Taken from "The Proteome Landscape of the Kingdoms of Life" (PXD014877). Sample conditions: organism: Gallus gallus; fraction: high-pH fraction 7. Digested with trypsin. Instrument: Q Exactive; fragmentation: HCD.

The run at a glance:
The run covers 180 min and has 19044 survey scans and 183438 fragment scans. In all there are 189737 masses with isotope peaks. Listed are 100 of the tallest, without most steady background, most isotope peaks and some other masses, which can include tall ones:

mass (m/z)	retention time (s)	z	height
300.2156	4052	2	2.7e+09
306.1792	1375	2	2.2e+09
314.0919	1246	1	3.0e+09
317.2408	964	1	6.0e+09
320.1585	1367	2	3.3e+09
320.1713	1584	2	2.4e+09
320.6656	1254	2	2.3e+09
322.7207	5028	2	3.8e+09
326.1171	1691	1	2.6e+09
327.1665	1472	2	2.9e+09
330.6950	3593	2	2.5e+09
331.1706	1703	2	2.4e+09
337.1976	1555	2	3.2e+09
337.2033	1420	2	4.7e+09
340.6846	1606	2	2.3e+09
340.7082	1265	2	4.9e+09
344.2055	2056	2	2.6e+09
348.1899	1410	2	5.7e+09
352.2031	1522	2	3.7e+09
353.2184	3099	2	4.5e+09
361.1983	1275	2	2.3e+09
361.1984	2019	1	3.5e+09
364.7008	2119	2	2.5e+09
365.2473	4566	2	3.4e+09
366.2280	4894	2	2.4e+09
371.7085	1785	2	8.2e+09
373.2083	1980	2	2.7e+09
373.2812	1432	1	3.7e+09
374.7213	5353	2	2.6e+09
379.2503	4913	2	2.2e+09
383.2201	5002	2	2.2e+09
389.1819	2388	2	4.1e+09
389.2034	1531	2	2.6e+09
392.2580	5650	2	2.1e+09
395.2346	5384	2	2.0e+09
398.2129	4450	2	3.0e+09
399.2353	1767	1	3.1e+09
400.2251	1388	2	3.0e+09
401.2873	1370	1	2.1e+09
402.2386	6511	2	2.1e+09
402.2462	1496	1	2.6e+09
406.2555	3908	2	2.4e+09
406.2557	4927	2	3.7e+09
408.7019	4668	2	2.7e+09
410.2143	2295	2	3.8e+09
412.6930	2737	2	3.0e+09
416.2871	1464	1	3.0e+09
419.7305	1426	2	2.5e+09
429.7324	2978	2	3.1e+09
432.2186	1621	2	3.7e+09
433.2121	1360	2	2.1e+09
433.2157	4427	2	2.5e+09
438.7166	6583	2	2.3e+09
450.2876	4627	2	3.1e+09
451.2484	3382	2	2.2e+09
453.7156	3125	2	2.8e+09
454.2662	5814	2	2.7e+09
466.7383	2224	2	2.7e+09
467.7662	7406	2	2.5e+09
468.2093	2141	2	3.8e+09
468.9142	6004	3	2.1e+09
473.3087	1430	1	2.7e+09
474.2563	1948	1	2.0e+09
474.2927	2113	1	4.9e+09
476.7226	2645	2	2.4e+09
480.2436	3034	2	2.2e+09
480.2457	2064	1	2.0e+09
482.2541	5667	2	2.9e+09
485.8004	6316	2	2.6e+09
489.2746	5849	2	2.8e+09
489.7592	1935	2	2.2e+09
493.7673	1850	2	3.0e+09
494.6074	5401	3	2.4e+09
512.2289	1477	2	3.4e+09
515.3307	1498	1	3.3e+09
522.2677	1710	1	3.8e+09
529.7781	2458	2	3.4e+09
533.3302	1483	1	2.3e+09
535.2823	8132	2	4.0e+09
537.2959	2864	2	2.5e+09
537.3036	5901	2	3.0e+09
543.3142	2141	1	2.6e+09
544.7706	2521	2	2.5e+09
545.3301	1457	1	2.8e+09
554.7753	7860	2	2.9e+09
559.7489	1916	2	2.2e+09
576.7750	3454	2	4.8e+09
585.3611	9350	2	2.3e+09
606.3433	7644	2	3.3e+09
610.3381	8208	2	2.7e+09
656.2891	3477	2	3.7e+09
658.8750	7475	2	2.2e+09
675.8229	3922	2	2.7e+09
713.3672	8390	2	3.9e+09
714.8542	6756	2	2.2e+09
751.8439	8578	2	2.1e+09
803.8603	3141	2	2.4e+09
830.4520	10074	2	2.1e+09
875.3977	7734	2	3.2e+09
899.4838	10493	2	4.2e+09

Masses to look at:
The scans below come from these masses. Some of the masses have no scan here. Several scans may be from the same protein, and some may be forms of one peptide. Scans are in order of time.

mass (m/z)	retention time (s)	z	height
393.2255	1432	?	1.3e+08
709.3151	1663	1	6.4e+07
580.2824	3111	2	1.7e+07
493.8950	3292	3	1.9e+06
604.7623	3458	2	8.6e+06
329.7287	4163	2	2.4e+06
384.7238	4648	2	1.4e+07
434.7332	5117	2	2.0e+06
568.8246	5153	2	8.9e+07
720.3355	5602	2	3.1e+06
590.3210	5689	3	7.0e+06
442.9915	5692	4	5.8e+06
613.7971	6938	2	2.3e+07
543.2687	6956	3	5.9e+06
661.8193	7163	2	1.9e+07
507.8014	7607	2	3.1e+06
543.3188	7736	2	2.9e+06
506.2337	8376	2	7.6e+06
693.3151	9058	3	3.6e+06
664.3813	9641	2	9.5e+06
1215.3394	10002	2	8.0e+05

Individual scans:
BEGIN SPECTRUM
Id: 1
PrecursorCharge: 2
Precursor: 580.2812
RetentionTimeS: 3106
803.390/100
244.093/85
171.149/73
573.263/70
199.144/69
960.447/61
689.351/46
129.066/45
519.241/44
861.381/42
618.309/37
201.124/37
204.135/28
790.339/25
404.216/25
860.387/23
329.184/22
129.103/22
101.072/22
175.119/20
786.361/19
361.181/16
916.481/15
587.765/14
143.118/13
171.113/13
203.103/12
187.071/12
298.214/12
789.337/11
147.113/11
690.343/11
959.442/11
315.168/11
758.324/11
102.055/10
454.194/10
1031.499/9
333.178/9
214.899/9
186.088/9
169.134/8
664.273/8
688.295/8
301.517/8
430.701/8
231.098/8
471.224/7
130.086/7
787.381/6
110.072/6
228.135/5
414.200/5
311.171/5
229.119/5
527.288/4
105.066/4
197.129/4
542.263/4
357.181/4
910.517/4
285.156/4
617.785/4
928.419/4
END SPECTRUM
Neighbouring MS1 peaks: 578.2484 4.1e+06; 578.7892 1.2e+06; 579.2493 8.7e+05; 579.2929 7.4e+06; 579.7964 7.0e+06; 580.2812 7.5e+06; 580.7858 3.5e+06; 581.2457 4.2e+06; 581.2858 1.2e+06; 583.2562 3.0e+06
Best hit: GADINAVDAEGK (0.99)
Peak labels: [(147.113, "y1"), (204.135, "y2"), (333.178, "y3"), (404.216, "y4"), (519.241, "y5"), (618.309, "y6"), (689.351, "y7"), (803.390, "y8"), (916.481, "y9"), (1031.499, "y10"), (129.066, "b2"), (244.093, "b3"), (357.181, "b4"), (471.224, "b5"), (542.263, "b6"), (129.103, "y1-H2O"), (130.086, "y1-NH3"), (315.168, "y3-H2O"), (786.361, "y8-NH3"), (454.194, "b5-NH3"), (101.072, "a2"), (329.184, "a4"), (143.118, "internal AV-CO"), (171.113, "internal AV"), (186.088, "internal NA"), (187.071, "internal AD"), (201.124, "internal DI-CO"), (228.135, "internal IN"), (229.119, "internal DI"), (285.156, "internal NAV"), (414.200, "internal ADIN"), (102.055, "E immonium")]

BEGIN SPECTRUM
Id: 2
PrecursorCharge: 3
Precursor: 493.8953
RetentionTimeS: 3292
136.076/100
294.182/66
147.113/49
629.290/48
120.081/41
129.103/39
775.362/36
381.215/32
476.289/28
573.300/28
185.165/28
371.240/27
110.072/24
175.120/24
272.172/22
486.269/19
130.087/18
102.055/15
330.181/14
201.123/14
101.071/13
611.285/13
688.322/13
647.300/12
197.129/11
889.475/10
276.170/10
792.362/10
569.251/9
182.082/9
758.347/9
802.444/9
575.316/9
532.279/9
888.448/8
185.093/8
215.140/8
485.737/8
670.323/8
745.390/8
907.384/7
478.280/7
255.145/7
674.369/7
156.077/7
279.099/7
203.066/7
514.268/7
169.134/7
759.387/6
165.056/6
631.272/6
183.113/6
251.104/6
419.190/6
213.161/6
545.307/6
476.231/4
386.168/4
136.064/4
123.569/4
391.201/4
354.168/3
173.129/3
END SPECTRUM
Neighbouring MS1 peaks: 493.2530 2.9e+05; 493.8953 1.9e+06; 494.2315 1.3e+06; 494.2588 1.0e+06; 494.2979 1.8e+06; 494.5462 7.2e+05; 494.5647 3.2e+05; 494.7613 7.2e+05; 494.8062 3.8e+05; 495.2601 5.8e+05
Best hit: EREVDYDSDVPR (0.99)
Peak labels: [(175.120, "y1"), (272.172, "y2"), (371.240, "y3"), (486.269, "y4"), (573.300, "y5"), (688.322, "y6"), (514.268, "b4"), (629.290, "b5"), (792.362, "b6"), (907.384, "b7"), (255.145, "y2-NH3"), (670.323, "y6-H2O"), (611.285, "b5-H2O"), (102.055, "a1"), (136.076, "Y immonium")]

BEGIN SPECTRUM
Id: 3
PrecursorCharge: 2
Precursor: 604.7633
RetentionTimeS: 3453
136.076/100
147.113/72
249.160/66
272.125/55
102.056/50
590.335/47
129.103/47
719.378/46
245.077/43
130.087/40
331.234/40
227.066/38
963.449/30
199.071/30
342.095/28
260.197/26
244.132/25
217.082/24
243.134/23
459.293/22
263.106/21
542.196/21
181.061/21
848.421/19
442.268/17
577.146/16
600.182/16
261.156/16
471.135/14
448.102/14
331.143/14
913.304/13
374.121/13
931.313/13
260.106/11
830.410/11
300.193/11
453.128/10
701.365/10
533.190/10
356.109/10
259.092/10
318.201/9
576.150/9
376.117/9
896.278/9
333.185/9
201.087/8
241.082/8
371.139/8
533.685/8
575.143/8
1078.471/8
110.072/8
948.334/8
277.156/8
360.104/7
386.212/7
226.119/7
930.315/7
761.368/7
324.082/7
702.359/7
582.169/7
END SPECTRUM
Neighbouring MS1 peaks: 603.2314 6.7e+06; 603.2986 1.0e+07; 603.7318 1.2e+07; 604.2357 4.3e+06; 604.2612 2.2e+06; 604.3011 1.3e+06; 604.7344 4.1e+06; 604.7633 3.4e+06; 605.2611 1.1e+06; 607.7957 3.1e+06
Best hit: EDDEEMQALK selected as M+1 (0.99)
Peak labels: [(147.113, "y1"), (260.197, "y2"), (331.234, "y3"), (459.293, "y4"), (590.335, "y5"), (719.378, "y6"), (848.421, "y7"), (963.449, "y8"), (1078.471, "y9"), (245.077, "b2"), (360.104, "b3"), (948.334, "b8"), (129.103, "y1-H2O"), (130.087, "y1-NH3"), (442.268, "y4-NH3"), (701.365, "y6-H2O"), (830.410, "y7-H2O"), (227.066, "b2-H2O"), (342.095, "b3-H2O"), (471.135, "b4-H2O"), (600.182, "b5-H2O"), (930.315, "b8-H2O"), (102.056, "a1"), (217.082, "a2"), (241.082, "internal EE-H2O"), (259.092, "internal EE"), (260.106, "internal MQ"), (331.143, "internal MQA"), (356.109, "internal DEE-H2O"), (374.121, "internal DEE"), (931.313, "b8-H2O iso1")]

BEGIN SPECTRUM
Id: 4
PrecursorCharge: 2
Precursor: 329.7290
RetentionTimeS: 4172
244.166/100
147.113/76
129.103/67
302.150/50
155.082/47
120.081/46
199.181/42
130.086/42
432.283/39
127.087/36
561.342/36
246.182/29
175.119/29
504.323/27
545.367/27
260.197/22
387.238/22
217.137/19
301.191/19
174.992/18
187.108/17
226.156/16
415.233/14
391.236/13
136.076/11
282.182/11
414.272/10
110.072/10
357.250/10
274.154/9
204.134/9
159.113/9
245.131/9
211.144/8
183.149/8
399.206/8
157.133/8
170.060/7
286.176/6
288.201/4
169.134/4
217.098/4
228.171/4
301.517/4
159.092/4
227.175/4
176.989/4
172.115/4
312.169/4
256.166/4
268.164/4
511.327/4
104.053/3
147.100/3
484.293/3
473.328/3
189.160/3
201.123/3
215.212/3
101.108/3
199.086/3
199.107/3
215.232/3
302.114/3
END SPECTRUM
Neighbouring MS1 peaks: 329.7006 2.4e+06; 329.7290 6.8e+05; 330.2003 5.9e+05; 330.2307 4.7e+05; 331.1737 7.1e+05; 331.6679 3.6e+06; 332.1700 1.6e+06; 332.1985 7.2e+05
Best hit: no confident match

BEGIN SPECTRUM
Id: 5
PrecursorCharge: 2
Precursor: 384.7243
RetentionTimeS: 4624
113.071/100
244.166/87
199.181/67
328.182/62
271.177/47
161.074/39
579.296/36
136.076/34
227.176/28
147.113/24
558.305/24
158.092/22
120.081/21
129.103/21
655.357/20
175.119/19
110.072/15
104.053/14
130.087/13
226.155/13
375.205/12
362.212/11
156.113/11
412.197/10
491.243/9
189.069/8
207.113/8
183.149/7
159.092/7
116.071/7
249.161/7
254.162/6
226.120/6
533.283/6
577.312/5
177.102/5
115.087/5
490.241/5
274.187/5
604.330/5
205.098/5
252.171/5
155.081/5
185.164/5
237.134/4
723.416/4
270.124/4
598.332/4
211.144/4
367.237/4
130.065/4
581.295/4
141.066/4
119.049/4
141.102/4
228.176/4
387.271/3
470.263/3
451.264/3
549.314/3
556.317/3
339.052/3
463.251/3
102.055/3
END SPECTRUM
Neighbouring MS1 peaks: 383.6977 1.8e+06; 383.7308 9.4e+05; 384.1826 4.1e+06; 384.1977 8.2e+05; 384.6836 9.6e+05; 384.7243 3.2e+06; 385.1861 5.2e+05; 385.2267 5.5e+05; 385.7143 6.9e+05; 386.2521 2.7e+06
Best hit: LPGAWPK (0.45)
Peak labels: [(147.113, "y1"), (244.166, "y2"), (558.305, "y5"), (655.357, "y6"), (328.182, "y6++"), (211.144, "b2"), (129.103, "y1-H2O"), (130.087, "y1-NH3"), (226.155, "y2-H2O"), (604.330, "b6-H2O"), (183.149, "a2"), (226.120, "internal PGA"), (412.197, "internal PGAW"), (159.092, "W immonium")]

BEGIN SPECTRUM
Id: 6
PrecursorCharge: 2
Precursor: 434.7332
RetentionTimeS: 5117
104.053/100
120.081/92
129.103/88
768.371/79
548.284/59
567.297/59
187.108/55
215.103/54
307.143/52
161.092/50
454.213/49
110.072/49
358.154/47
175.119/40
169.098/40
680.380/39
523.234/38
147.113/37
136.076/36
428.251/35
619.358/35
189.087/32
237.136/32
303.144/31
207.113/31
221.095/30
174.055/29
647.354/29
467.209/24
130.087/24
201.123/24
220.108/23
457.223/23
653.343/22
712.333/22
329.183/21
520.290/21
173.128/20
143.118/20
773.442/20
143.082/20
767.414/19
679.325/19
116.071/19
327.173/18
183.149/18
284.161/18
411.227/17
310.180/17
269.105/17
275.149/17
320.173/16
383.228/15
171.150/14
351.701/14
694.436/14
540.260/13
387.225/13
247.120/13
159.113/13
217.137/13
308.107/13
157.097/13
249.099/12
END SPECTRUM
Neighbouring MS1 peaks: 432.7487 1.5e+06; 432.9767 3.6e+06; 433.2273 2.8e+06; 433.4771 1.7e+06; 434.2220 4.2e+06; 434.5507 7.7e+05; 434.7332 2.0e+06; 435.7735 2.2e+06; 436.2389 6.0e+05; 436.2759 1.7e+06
Best hit: TSILFC(cam)K (0.95)
Peak labels: [(147.113, "y1"), (307.143, "y2"), (454.213, "y3"), (567.297, "y4"), (680.380, "y5"), (767.414, "y6"), (189.087, "b2"), (129.103, "y1-H2O"), (130.087, "y1-NH3"), (284.161, "b3-H2O"), (161.092, "a2"), (120.081, "F immonium")]

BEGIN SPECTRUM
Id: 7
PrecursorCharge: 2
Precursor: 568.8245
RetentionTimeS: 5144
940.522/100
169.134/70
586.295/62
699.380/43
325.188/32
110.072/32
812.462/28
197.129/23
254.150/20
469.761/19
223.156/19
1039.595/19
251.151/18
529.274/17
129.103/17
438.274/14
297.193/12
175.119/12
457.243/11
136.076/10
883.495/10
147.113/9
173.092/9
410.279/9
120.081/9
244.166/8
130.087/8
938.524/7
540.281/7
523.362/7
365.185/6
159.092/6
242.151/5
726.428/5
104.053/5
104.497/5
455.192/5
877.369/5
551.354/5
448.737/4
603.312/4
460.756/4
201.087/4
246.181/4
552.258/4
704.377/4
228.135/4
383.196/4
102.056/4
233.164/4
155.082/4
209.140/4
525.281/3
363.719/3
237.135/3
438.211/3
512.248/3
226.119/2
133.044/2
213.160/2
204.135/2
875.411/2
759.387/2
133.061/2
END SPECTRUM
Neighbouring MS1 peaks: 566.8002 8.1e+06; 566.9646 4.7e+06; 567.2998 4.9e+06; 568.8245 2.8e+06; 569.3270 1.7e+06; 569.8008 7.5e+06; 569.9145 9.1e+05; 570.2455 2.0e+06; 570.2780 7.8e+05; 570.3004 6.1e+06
Best hit: PVGALLGPGAER (0.99)
Peak labels: [(175.119, "y1"), (529.274, "y5"), (586.295, "y6"), (699.380, "y7"), (812.462, "y8"), (883.495, "y9"), (940.522, "y10"), (1039.595, "y11"), (197.129, "b2"), (254.150, "b3"), (325.188, "b4"), (438.274, "b5"), (551.354, "b6"), (512.248, "y5-NH3"), (169.134, "a2"), (297.193, "a4"), (410.279, "a5"), (523.362, "a6"), (155.082, "internal GP"), (173.092, "internal AE-CO"), (201.087, "internal AE"), (226.119, "internal PGA"), (228.135, "internal VGA"), (242.151, "internal GAL"), (102.056, "E immonium")]

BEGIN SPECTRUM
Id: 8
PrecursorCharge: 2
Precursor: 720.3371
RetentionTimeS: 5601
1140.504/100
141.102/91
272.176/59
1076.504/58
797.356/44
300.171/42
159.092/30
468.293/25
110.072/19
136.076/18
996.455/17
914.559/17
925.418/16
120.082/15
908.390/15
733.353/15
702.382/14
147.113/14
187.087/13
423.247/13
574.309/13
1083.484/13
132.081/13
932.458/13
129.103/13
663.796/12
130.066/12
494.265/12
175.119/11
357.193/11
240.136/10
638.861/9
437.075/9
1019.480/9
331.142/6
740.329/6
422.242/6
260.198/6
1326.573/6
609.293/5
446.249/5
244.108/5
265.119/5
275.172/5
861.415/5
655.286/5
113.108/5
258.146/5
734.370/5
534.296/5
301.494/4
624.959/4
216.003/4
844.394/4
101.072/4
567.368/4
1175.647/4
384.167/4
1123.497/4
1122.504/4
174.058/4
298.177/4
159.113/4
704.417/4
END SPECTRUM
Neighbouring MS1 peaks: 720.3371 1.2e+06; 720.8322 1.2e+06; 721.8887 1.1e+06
Best hit: IWGSAQGMDSM(ox)LK (0.99)
Peak labels: [(147.113, "y1"), (260.198, "y2"), (494.265, "y4"), (609.293, "y5"), (740.329, "y6"), (797.356, "y7"), (925.418, "y8"), (996.455, "y9"), (1083.484, "y10"), (1140.504, "y11"), (663.796, "y12++"), (300.171, "b2"), (357.193, "b3"), (129.103, "y1-H2O"), (733.353, "y7-CH4SO"), (861.415, "y8-CH4SO"), (908.390, "y8-NH3"), (932.458, "y9-CH4SO"), (1019.480, "y10-CH4SO"), (1076.504, "y11-CH4SO"), (1122.504, "y11-H2O"), (655.286, "y12-NH3++"), (272.176, "a2"), (244.108, "internal WG"), (331.142, "internal WGS"), (101.072, "Q immonium"), (159.092, "W immonium")]

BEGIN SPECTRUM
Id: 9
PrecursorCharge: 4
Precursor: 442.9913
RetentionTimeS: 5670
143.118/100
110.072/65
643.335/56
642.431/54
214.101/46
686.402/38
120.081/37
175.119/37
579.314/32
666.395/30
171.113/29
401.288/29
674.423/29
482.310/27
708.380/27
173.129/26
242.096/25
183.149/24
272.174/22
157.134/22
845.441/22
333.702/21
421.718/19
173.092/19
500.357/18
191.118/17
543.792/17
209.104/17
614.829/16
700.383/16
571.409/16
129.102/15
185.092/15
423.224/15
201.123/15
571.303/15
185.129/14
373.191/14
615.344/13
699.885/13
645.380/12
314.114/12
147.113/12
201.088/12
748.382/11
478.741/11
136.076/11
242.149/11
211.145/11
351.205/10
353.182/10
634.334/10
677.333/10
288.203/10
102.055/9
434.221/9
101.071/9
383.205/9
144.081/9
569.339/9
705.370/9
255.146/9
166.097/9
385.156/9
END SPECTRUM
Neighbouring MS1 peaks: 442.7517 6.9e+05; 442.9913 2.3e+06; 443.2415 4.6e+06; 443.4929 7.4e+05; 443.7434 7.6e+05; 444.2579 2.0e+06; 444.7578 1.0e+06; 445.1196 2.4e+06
Best hit: AVEALGAALQHHAEVPR (0.99)
Peak labels: [(175.119, "y1"), (272.174, "y2"), (708.380, "y6"), (845.441, "y7"), (423.224, "y7++"), (543.792, "y9++"), (579.314, "y10++"), (614.829, "y11++"), (643.335, "y12++"), (699.885, "y13++"), (171.113, "b2"), (255.146, "y2-NH3"), (478.741, "y8-NH3++"), (634.334, "y12-H2O++"), (353.182, "b4-H2O"), (143.118, "a2"), (242.149, "internal ALG"), (101.071, "Q immonium"), (102.055, "E immonium"), (110.072, "H immonium"), (700.383, "y13++ iso1")]

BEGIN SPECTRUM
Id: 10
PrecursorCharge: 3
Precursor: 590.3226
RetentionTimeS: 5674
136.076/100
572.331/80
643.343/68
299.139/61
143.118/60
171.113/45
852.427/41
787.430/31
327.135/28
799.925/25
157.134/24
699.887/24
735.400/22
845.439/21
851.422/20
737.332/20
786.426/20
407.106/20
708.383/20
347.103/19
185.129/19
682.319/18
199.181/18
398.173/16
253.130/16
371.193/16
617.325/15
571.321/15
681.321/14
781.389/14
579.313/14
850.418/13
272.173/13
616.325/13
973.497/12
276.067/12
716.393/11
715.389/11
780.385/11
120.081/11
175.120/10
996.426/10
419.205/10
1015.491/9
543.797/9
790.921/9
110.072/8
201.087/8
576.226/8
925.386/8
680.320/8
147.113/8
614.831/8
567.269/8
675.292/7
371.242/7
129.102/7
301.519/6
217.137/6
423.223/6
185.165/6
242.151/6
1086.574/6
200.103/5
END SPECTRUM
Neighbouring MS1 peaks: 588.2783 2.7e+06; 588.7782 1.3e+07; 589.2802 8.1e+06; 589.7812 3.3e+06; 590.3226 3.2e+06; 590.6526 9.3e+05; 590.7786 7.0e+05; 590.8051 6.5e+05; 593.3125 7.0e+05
The same neutral mass as scan 9, at another charge and at about the same time. The peaks in common include scan 9's y6, y7, y7++, y9++, y10++, y11++, y12++ and y13++.
Best hit: AVEALGAALQHHAEVPR (0.99)
Peak labels: [(175.120, "y1"), (272.173, "y2"), (371.242, "y3"), (571.321, "y5"), (708.383, "y6"), (845.439, "y7"), (423.223, "y7++"), (973.497, "y8"), (1086.574, "y9"), (543.797, "y9++"), (579.313, "y10++"), (614.831, "y11++"), (643.343, "y12++"), (699.887, "y13++"), (735.400, "y14++"), (799.925, "y15++"), (171.113, "b2"), (371.193, "b4"), (790.921, "y15-H2O++"), (143.118, "a2"), (200.103, "internal GAA"), (242.151, "internal ALG"), (110.072, "H immonium")]

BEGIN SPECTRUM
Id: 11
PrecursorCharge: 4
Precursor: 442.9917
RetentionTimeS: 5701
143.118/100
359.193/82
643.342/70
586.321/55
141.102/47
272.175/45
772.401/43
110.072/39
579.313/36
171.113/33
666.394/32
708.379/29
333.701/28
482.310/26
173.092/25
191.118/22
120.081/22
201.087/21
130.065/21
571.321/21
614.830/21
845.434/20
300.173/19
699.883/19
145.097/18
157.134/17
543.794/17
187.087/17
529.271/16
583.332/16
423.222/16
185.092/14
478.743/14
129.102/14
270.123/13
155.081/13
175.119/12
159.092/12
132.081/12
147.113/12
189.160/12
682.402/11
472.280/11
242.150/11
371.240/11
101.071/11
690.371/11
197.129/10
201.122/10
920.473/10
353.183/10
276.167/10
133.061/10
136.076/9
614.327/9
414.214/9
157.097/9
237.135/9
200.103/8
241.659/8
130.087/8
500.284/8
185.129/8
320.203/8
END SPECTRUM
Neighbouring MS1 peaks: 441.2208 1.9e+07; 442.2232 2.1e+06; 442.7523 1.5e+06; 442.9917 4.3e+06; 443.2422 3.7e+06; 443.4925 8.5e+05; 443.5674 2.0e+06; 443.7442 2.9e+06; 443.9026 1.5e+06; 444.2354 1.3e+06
The same precursor as scan 9. Shared peaks include scan 9's y6, y7, y7++, y9++, y10++, y11++, y12++ and y13++.
Best hit: AVEALGAALQHHAEVPR (0.99)
Peak labels: [(175.119, "y1"), (272.175, "y2"), (371.240, "y3"), (500.284, "y4"), (571.321, "y5"), (708.379, "y6"), (845.434, "y7"), (423.222, "y7++"), (543.794, "y9++"), (579.313, "y10++"), (614.830, "y11++"), (643.342, "y12++"), (699.883, "y13++"), (171.113, "b2"), (690.371, "y6-H2O"), (414.214, "y7-H2O++"), (478.743, "y8-NH3++"), (353.183, "b4-H2O"), (143.118, "a2"), (157.134, "internal AL-CO"), (173.092, "internal EA-CO"), (185.129, "internal AL"), (197.129, "internal VP"), (200.103, "internal GAA"), (201.087, "internal EA"), (242.150, "internal LQ"), (101.071, "Q immonium"), (110.072, "H immonium")]

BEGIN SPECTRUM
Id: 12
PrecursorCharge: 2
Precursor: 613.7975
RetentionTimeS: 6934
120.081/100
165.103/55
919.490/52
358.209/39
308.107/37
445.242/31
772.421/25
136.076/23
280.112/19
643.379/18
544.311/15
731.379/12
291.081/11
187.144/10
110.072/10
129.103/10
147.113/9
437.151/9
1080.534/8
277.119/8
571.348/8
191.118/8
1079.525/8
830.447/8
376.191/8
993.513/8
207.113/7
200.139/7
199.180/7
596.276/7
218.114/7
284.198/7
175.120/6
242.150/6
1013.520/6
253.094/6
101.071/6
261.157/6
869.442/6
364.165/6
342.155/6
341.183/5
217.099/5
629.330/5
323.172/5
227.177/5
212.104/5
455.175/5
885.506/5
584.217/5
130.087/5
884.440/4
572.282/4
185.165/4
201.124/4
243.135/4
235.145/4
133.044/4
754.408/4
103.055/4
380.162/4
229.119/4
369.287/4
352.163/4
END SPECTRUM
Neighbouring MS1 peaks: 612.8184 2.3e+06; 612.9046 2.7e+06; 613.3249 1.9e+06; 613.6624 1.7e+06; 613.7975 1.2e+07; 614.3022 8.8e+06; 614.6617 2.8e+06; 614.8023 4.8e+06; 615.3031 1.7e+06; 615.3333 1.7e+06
Best hit: FC(cam)FEVVSPNK (0.99)
Peak labels: [(147.113, "y1"), (261.157, "y2"), (358.209, "y3"), (445.242, "y4"), (544.311, "y5"), (643.379, "y6"), (772.421, "y7"), (919.490, "y8"), (1079.525, "y9"), (308.107, "b2"), (455.175, "b3"), (584.217, "b4"), (129.103, "y1-H2O"), (130.087, "y1-NH3"), (341.183, "y3-NH3"), (754.408, "y7-H2O"), (280.112, "a2"), (201.124, "internal EV-CO"), (212.104, "internal PN"), (229.119, "internal EV"), (277.119, "internal FE"), (437.151, "internal C(cam)FE"), (120.081, "F immonium"), (133.044, "C(cam) immonium"), (1080.534, "y9 iso1")]

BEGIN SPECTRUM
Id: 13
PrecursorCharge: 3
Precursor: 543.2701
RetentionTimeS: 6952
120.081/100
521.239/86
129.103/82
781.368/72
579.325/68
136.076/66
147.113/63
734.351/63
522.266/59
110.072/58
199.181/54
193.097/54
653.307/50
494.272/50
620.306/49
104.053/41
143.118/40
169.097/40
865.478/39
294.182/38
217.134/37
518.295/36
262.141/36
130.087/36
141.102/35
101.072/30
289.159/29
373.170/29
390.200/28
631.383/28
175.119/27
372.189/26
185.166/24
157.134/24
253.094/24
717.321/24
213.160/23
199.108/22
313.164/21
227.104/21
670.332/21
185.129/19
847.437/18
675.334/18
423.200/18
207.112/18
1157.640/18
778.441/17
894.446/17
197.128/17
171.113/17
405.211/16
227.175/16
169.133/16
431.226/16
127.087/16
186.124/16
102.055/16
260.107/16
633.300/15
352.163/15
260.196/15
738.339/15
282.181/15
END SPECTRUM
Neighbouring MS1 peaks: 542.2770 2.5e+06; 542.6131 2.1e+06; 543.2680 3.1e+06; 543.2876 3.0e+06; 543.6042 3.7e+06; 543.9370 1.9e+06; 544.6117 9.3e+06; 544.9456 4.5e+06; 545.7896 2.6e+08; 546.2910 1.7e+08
Best hit: GLDHVMQLNVMQDK (0.99)
Peak labels: [(147.113, "y1"), (262.141, "y2"), (390.200, "y3"), (521.239, "y4"), (620.306, "y5"), (734.351, "y6"), (847.437, "y7"), (171.113, "b2"), (423.200, "b4"), (522.266, "b5"), (653.307, "b6"), (781.368, "b7"), (894.446, "b8"), (129.103, "y1-H2O"), (130.087, "y1-NH3"), (372.189, "y3-H2O"), (373.170, "y3-NH3"), (717.321, "y6-NH3"), (143.118, "a2"), (494.272, "a5"), (352.163, "internal DHV"), (101.072, "Q immonium"), (104.053, "M immonium"), (110.072, "H immonium")]

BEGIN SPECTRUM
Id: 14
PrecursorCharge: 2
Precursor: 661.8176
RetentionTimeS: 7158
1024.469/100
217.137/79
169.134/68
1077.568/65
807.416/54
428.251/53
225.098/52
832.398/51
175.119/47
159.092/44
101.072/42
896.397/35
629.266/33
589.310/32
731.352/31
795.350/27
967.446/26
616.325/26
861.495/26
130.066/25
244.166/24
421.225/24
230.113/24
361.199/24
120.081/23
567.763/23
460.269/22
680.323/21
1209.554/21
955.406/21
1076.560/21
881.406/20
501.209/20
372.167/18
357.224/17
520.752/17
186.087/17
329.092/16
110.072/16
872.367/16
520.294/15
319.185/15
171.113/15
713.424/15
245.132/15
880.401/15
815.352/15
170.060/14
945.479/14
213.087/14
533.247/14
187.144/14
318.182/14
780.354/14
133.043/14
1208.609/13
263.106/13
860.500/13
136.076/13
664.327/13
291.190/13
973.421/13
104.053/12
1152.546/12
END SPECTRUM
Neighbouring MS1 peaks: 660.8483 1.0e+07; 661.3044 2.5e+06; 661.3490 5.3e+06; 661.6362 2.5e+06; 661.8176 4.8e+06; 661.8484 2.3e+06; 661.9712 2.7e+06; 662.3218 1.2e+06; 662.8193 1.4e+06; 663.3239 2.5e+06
Best hit: LGQGC(cam)FAEVWR (0.99)
Peak labels: [(175.119, "y1"), (361.199, "y2"), (460.269, "y3"), (589.310, "y4"), (807.416, "y6"), (967.446, "y7"), (1024.469, "y8"), (1209.554, "y10"), (171.113, "b2"), (567.763, "y9-H2O++"), (101.072, "Q immonium"), (120.081, "F immonium"), (133.043, "C(cam) immonium"), (159.092, "W immonium")]
Looks chimeric with: SHFEQWGTLTDC(cam)VVM(ox)R [z=3] - b2 225.098, b3 372.167, y3 421.225, b4 501.209, y4 520.294, b5 629.266, y5 680.323, y6 795.350, b6 815.352, b7 872.367, y7 896.397, b8 973.421

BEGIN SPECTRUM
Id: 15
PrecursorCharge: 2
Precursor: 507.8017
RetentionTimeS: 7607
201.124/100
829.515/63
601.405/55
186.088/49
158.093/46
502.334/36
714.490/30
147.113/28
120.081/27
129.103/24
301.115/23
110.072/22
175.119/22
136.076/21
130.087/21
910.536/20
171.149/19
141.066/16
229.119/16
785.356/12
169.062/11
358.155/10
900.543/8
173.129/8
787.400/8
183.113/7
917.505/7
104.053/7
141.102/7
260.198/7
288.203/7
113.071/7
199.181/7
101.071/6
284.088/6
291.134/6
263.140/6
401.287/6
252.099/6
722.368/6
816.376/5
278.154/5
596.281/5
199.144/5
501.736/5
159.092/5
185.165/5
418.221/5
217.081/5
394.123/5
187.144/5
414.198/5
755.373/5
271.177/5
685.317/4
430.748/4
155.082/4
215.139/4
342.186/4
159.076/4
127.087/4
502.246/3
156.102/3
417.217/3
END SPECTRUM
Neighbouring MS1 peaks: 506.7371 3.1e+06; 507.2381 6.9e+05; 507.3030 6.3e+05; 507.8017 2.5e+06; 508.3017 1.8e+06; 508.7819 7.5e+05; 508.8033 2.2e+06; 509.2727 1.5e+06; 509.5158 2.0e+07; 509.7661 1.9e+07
Best hit: NADIVTLLR (0.99)
Peak labels: [(175.119, "y1"), (288.203, "y2"), (401.287, "y3"), (502.334, "y4"), (601.405, "y5"), (714.490, "y6"), (829.515, "y7"), (900.543, "y8"), (186.088, "b2"), (301.115, "b3"), (414.198, "b4"), (271.177, "y2-NH3"), (169.062, "b2-NH3"), (284.088, "b3-NH3"), (158.093, "a2"), (173.129, "internal VT-CO"), (183.113, "internal VT-H2O"), (187.144, "internal TL-CO"), (201.124, "internal VT"), (215.139, "internal TL"), (229.119, "internal DI")]

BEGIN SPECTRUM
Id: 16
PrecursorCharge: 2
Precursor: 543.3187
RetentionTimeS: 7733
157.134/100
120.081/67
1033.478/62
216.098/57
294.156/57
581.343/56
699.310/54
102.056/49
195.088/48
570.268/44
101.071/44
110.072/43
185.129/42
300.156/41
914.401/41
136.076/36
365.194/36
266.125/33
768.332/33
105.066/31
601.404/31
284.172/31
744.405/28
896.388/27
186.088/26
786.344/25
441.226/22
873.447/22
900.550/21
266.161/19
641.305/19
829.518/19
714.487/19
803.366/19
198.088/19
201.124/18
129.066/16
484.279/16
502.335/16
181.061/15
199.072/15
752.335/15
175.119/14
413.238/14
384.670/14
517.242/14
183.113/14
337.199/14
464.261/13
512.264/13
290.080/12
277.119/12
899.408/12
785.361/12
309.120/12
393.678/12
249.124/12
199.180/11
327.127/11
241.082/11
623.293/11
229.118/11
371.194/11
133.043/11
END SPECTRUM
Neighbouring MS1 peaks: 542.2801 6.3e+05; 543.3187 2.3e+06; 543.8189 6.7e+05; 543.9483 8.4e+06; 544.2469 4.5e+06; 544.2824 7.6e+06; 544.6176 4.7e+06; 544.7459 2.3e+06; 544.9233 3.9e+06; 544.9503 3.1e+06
Against scan 15, the neutral mass is about 71.03 Da heavier. Shared peaks include that scan's y1, y4, y5, y6, y7 and y8.
Best hit: ANADIVTLLR (0.90)
Peak labels: [(175.119, "y1"), (502.335, "y4"), (601.404, "y5"), (714.487, "y6"), (829.518, "y7"), (900.550, "y8"), (186.088, "b2")]
Looks chimeric with: ALADIIC(cam)EYPSIHK [z=3] - b2 185.129, y2 284.172, b4 371.194, b5 484.279, y5 581.343, y6 744.405, y7 873.447, y8 1033.478

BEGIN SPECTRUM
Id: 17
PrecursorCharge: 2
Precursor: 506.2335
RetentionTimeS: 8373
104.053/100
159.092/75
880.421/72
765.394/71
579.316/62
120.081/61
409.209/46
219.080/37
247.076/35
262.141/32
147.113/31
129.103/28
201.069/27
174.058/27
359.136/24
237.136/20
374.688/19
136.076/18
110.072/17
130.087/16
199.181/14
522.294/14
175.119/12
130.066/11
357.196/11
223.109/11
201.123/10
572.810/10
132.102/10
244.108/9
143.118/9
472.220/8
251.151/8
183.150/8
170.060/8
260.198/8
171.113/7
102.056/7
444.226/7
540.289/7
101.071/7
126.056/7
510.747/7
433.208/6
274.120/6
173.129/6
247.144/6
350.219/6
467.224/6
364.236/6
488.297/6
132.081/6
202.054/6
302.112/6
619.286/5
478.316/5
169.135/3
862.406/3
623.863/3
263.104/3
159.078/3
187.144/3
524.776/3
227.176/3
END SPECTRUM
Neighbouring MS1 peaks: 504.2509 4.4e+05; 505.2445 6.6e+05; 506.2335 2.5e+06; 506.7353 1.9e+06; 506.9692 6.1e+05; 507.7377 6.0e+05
Best hit: MDWGLFDK (0.99)
Peak labels: [(147.113, "y1"), (262.141, "y2"), (409.209, "y3"), (522.294, "y4"), (579.316, "y5"), (765.394, "y6"), (880.421, "y7"), (247.076, "b2"), (129.103, "y1-H2O"), (130.087, "y1-NH3"), (374.688, "y6-NH3++"), (862.406, "y7-H2O"), (219.080, "a2"), (143.118, "internal GL-CO"), (171.113, "internal GL"), (244.108, "internal WG"), (263.104, "internal FD"), (274.120, "internal DW-CO"), (302.112, "internal DW"), (357.196, "internal WGL"), (359.136, "internal DWG"), (433.208, "internal GLFD"), (472.220, "internal DWGL"), (104.053, "M immonium"), (120.081, "F immonium"), (159.092, "W immonium")]

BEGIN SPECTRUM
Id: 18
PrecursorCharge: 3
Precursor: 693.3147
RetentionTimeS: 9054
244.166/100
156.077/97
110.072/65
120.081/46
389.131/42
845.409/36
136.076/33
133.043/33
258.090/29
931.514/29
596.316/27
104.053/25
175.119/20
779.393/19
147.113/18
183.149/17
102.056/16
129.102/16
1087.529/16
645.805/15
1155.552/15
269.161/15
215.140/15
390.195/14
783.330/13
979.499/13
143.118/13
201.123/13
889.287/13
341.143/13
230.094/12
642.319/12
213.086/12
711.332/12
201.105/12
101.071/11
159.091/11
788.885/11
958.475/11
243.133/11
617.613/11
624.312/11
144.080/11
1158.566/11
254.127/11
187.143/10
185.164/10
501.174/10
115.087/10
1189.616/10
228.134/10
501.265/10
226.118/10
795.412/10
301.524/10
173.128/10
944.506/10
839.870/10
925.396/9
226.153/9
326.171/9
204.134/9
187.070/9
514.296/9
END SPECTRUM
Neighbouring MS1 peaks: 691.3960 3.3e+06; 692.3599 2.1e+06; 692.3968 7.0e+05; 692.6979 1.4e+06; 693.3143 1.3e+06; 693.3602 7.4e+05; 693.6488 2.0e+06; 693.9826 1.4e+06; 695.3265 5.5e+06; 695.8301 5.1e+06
Best hit: MPC(cam)PQDC(cam)PISLHELMIH (0.99)
Peak labels: [(156.077, "y1"), (269.161, "y2"), (642.319, "y5"), (779.393, "y6"), (390.195, "y6++"), (979.499, "y8"), (845.409, "y14++"), (389.131, "b3"), (889.287, "b7"), (783.330, "b13++"), (839.870, "b14++"), (624.312, "y5-H2O"), (201.105, "a2"), (341.143, "internal PQD"), (501.174, "internal C(cam)PQD"), (101.071, "Q immonium"), (102.056, "E immonium"), (104.053, "M immonium"), (110.072, "H immonium"), (133.043, "C(cam) immonium")]

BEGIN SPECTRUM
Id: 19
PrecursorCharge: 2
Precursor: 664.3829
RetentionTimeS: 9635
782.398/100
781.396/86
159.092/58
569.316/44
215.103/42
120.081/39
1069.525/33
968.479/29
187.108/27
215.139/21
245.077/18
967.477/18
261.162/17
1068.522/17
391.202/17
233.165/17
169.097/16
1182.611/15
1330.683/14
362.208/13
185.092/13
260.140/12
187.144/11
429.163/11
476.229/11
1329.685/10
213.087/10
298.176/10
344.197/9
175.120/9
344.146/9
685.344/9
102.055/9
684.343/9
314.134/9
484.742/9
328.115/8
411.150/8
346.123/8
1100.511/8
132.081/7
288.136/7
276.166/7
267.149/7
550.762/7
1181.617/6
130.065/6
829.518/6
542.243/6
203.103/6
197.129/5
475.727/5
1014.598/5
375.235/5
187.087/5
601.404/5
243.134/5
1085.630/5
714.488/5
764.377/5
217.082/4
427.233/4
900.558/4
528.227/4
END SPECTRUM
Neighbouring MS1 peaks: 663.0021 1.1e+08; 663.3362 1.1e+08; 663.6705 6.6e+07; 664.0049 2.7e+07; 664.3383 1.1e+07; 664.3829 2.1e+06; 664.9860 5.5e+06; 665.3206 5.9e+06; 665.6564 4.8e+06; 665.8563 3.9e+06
Against scan 16, the neutral mass is about 242.13 Da heavier. The peaks in common include scan 16's y1, y5, y6, y7 and y8.
Best hit: ELANADIVTLLR (0.90)
Peak labels: [(175.120, "y1"), (601.404, "y5"), (714.488, "y6"), (829.518, "y7"), (900.558, "y8"), (1014.598, "y9"), (1085.630, "y10"), (243.134, "b2"), (102.055, "a1"), (215.139, "a2")]

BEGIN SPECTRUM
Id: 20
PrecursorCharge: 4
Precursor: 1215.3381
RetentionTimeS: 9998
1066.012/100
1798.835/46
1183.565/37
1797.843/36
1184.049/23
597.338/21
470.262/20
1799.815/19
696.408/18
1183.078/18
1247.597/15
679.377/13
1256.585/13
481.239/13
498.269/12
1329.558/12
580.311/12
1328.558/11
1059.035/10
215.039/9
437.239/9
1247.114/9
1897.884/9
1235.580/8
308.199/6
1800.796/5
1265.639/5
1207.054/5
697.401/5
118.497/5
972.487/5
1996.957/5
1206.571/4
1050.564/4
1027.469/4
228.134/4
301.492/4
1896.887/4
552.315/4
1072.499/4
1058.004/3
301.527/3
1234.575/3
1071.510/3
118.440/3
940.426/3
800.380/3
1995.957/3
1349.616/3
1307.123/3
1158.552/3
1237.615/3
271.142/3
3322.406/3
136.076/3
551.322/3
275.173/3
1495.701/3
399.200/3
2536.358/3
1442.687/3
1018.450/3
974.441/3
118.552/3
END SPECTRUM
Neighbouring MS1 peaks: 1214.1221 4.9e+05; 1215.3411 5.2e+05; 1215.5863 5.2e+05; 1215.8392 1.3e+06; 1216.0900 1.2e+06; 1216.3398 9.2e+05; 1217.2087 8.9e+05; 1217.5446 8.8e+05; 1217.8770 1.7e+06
Best hit: no peptide assigned

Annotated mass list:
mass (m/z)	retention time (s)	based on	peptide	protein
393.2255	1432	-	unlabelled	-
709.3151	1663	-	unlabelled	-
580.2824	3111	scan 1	GADINAVDAEGK	ACAP1
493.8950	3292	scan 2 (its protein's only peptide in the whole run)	EREVDYDSDVPR	Gtpbp2 (rests on one peptide)
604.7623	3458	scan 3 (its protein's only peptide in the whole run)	EDDEEMQALK selected as M+1	BRD1 (rests on one peptide)
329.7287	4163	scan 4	unlabelled	-
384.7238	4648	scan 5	LPGAWPK (only a guess)	ACAP1, if the peptide is right
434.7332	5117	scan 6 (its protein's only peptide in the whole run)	TSILFC(cam)K	BRD1 (rests on one peptide)
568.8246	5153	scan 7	PVGALLGPGAER	CDYL
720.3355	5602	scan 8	IWGSAQGMDSM(ox)LK	CDYL
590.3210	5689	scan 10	AVEALGAALQHHAEVPR	ACAP1
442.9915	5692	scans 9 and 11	AVEALGAALQHHAEVPR	ACAP1
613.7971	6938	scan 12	FC(cam)FEVVSPNK	ACAP1
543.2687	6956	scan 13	GLDHVMQLNVMQDK	ACAP1
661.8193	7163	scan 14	LGQGC(cam)FAEVWR	FYN
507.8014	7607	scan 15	NADIVTLLR	ACAP1 (or a close relative)
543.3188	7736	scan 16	ANADIVTLLR	ACAP1 (or a close relative)
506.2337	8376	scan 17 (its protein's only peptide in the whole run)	MDWGLFDK	XPR1 (rests on one peptide)
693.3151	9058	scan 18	MPC(cam)PQDC(cam)PISLHELMIH	FYN
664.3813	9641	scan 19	ELANADIVTLLR	ACAP1
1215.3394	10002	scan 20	unlabelled	-

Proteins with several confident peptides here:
- Scans 1, 9, 10, 11, 12, 13, 15, 16 and 19: 7 peptides of Arf-GAP with coiled-coil, ANK repeat and PH domain-containing protein (ACAP1, A0A8V0XEN4). These scans cover residues 129-145, 169-182, 327-336, 634-645 and 653-664 of its 821 residues. 2 of the peptides could also come from a close relative. Scan 5 may belong here too.
- Scans 3 and 6: 2 peptides of Bromodomain containing 1 (BRD1, A0A8V0Y7Q1). These scans cover residues 567-576 and 935-941 of its 1243 residues.
- Scans 7 and 8: 2 peptides of Chromodomain Y-like protein (CDYL, Q9Y232, Homo sapiens). These scans cover residues 240-251 and 577-589 of its 598 residues.
- Scans 14 and 18: 2 peptides of Tyrosine-protein kinase Fyn (FYN, Q05876). These scans cover residues 274-284 and 482-498 of its 534 residues.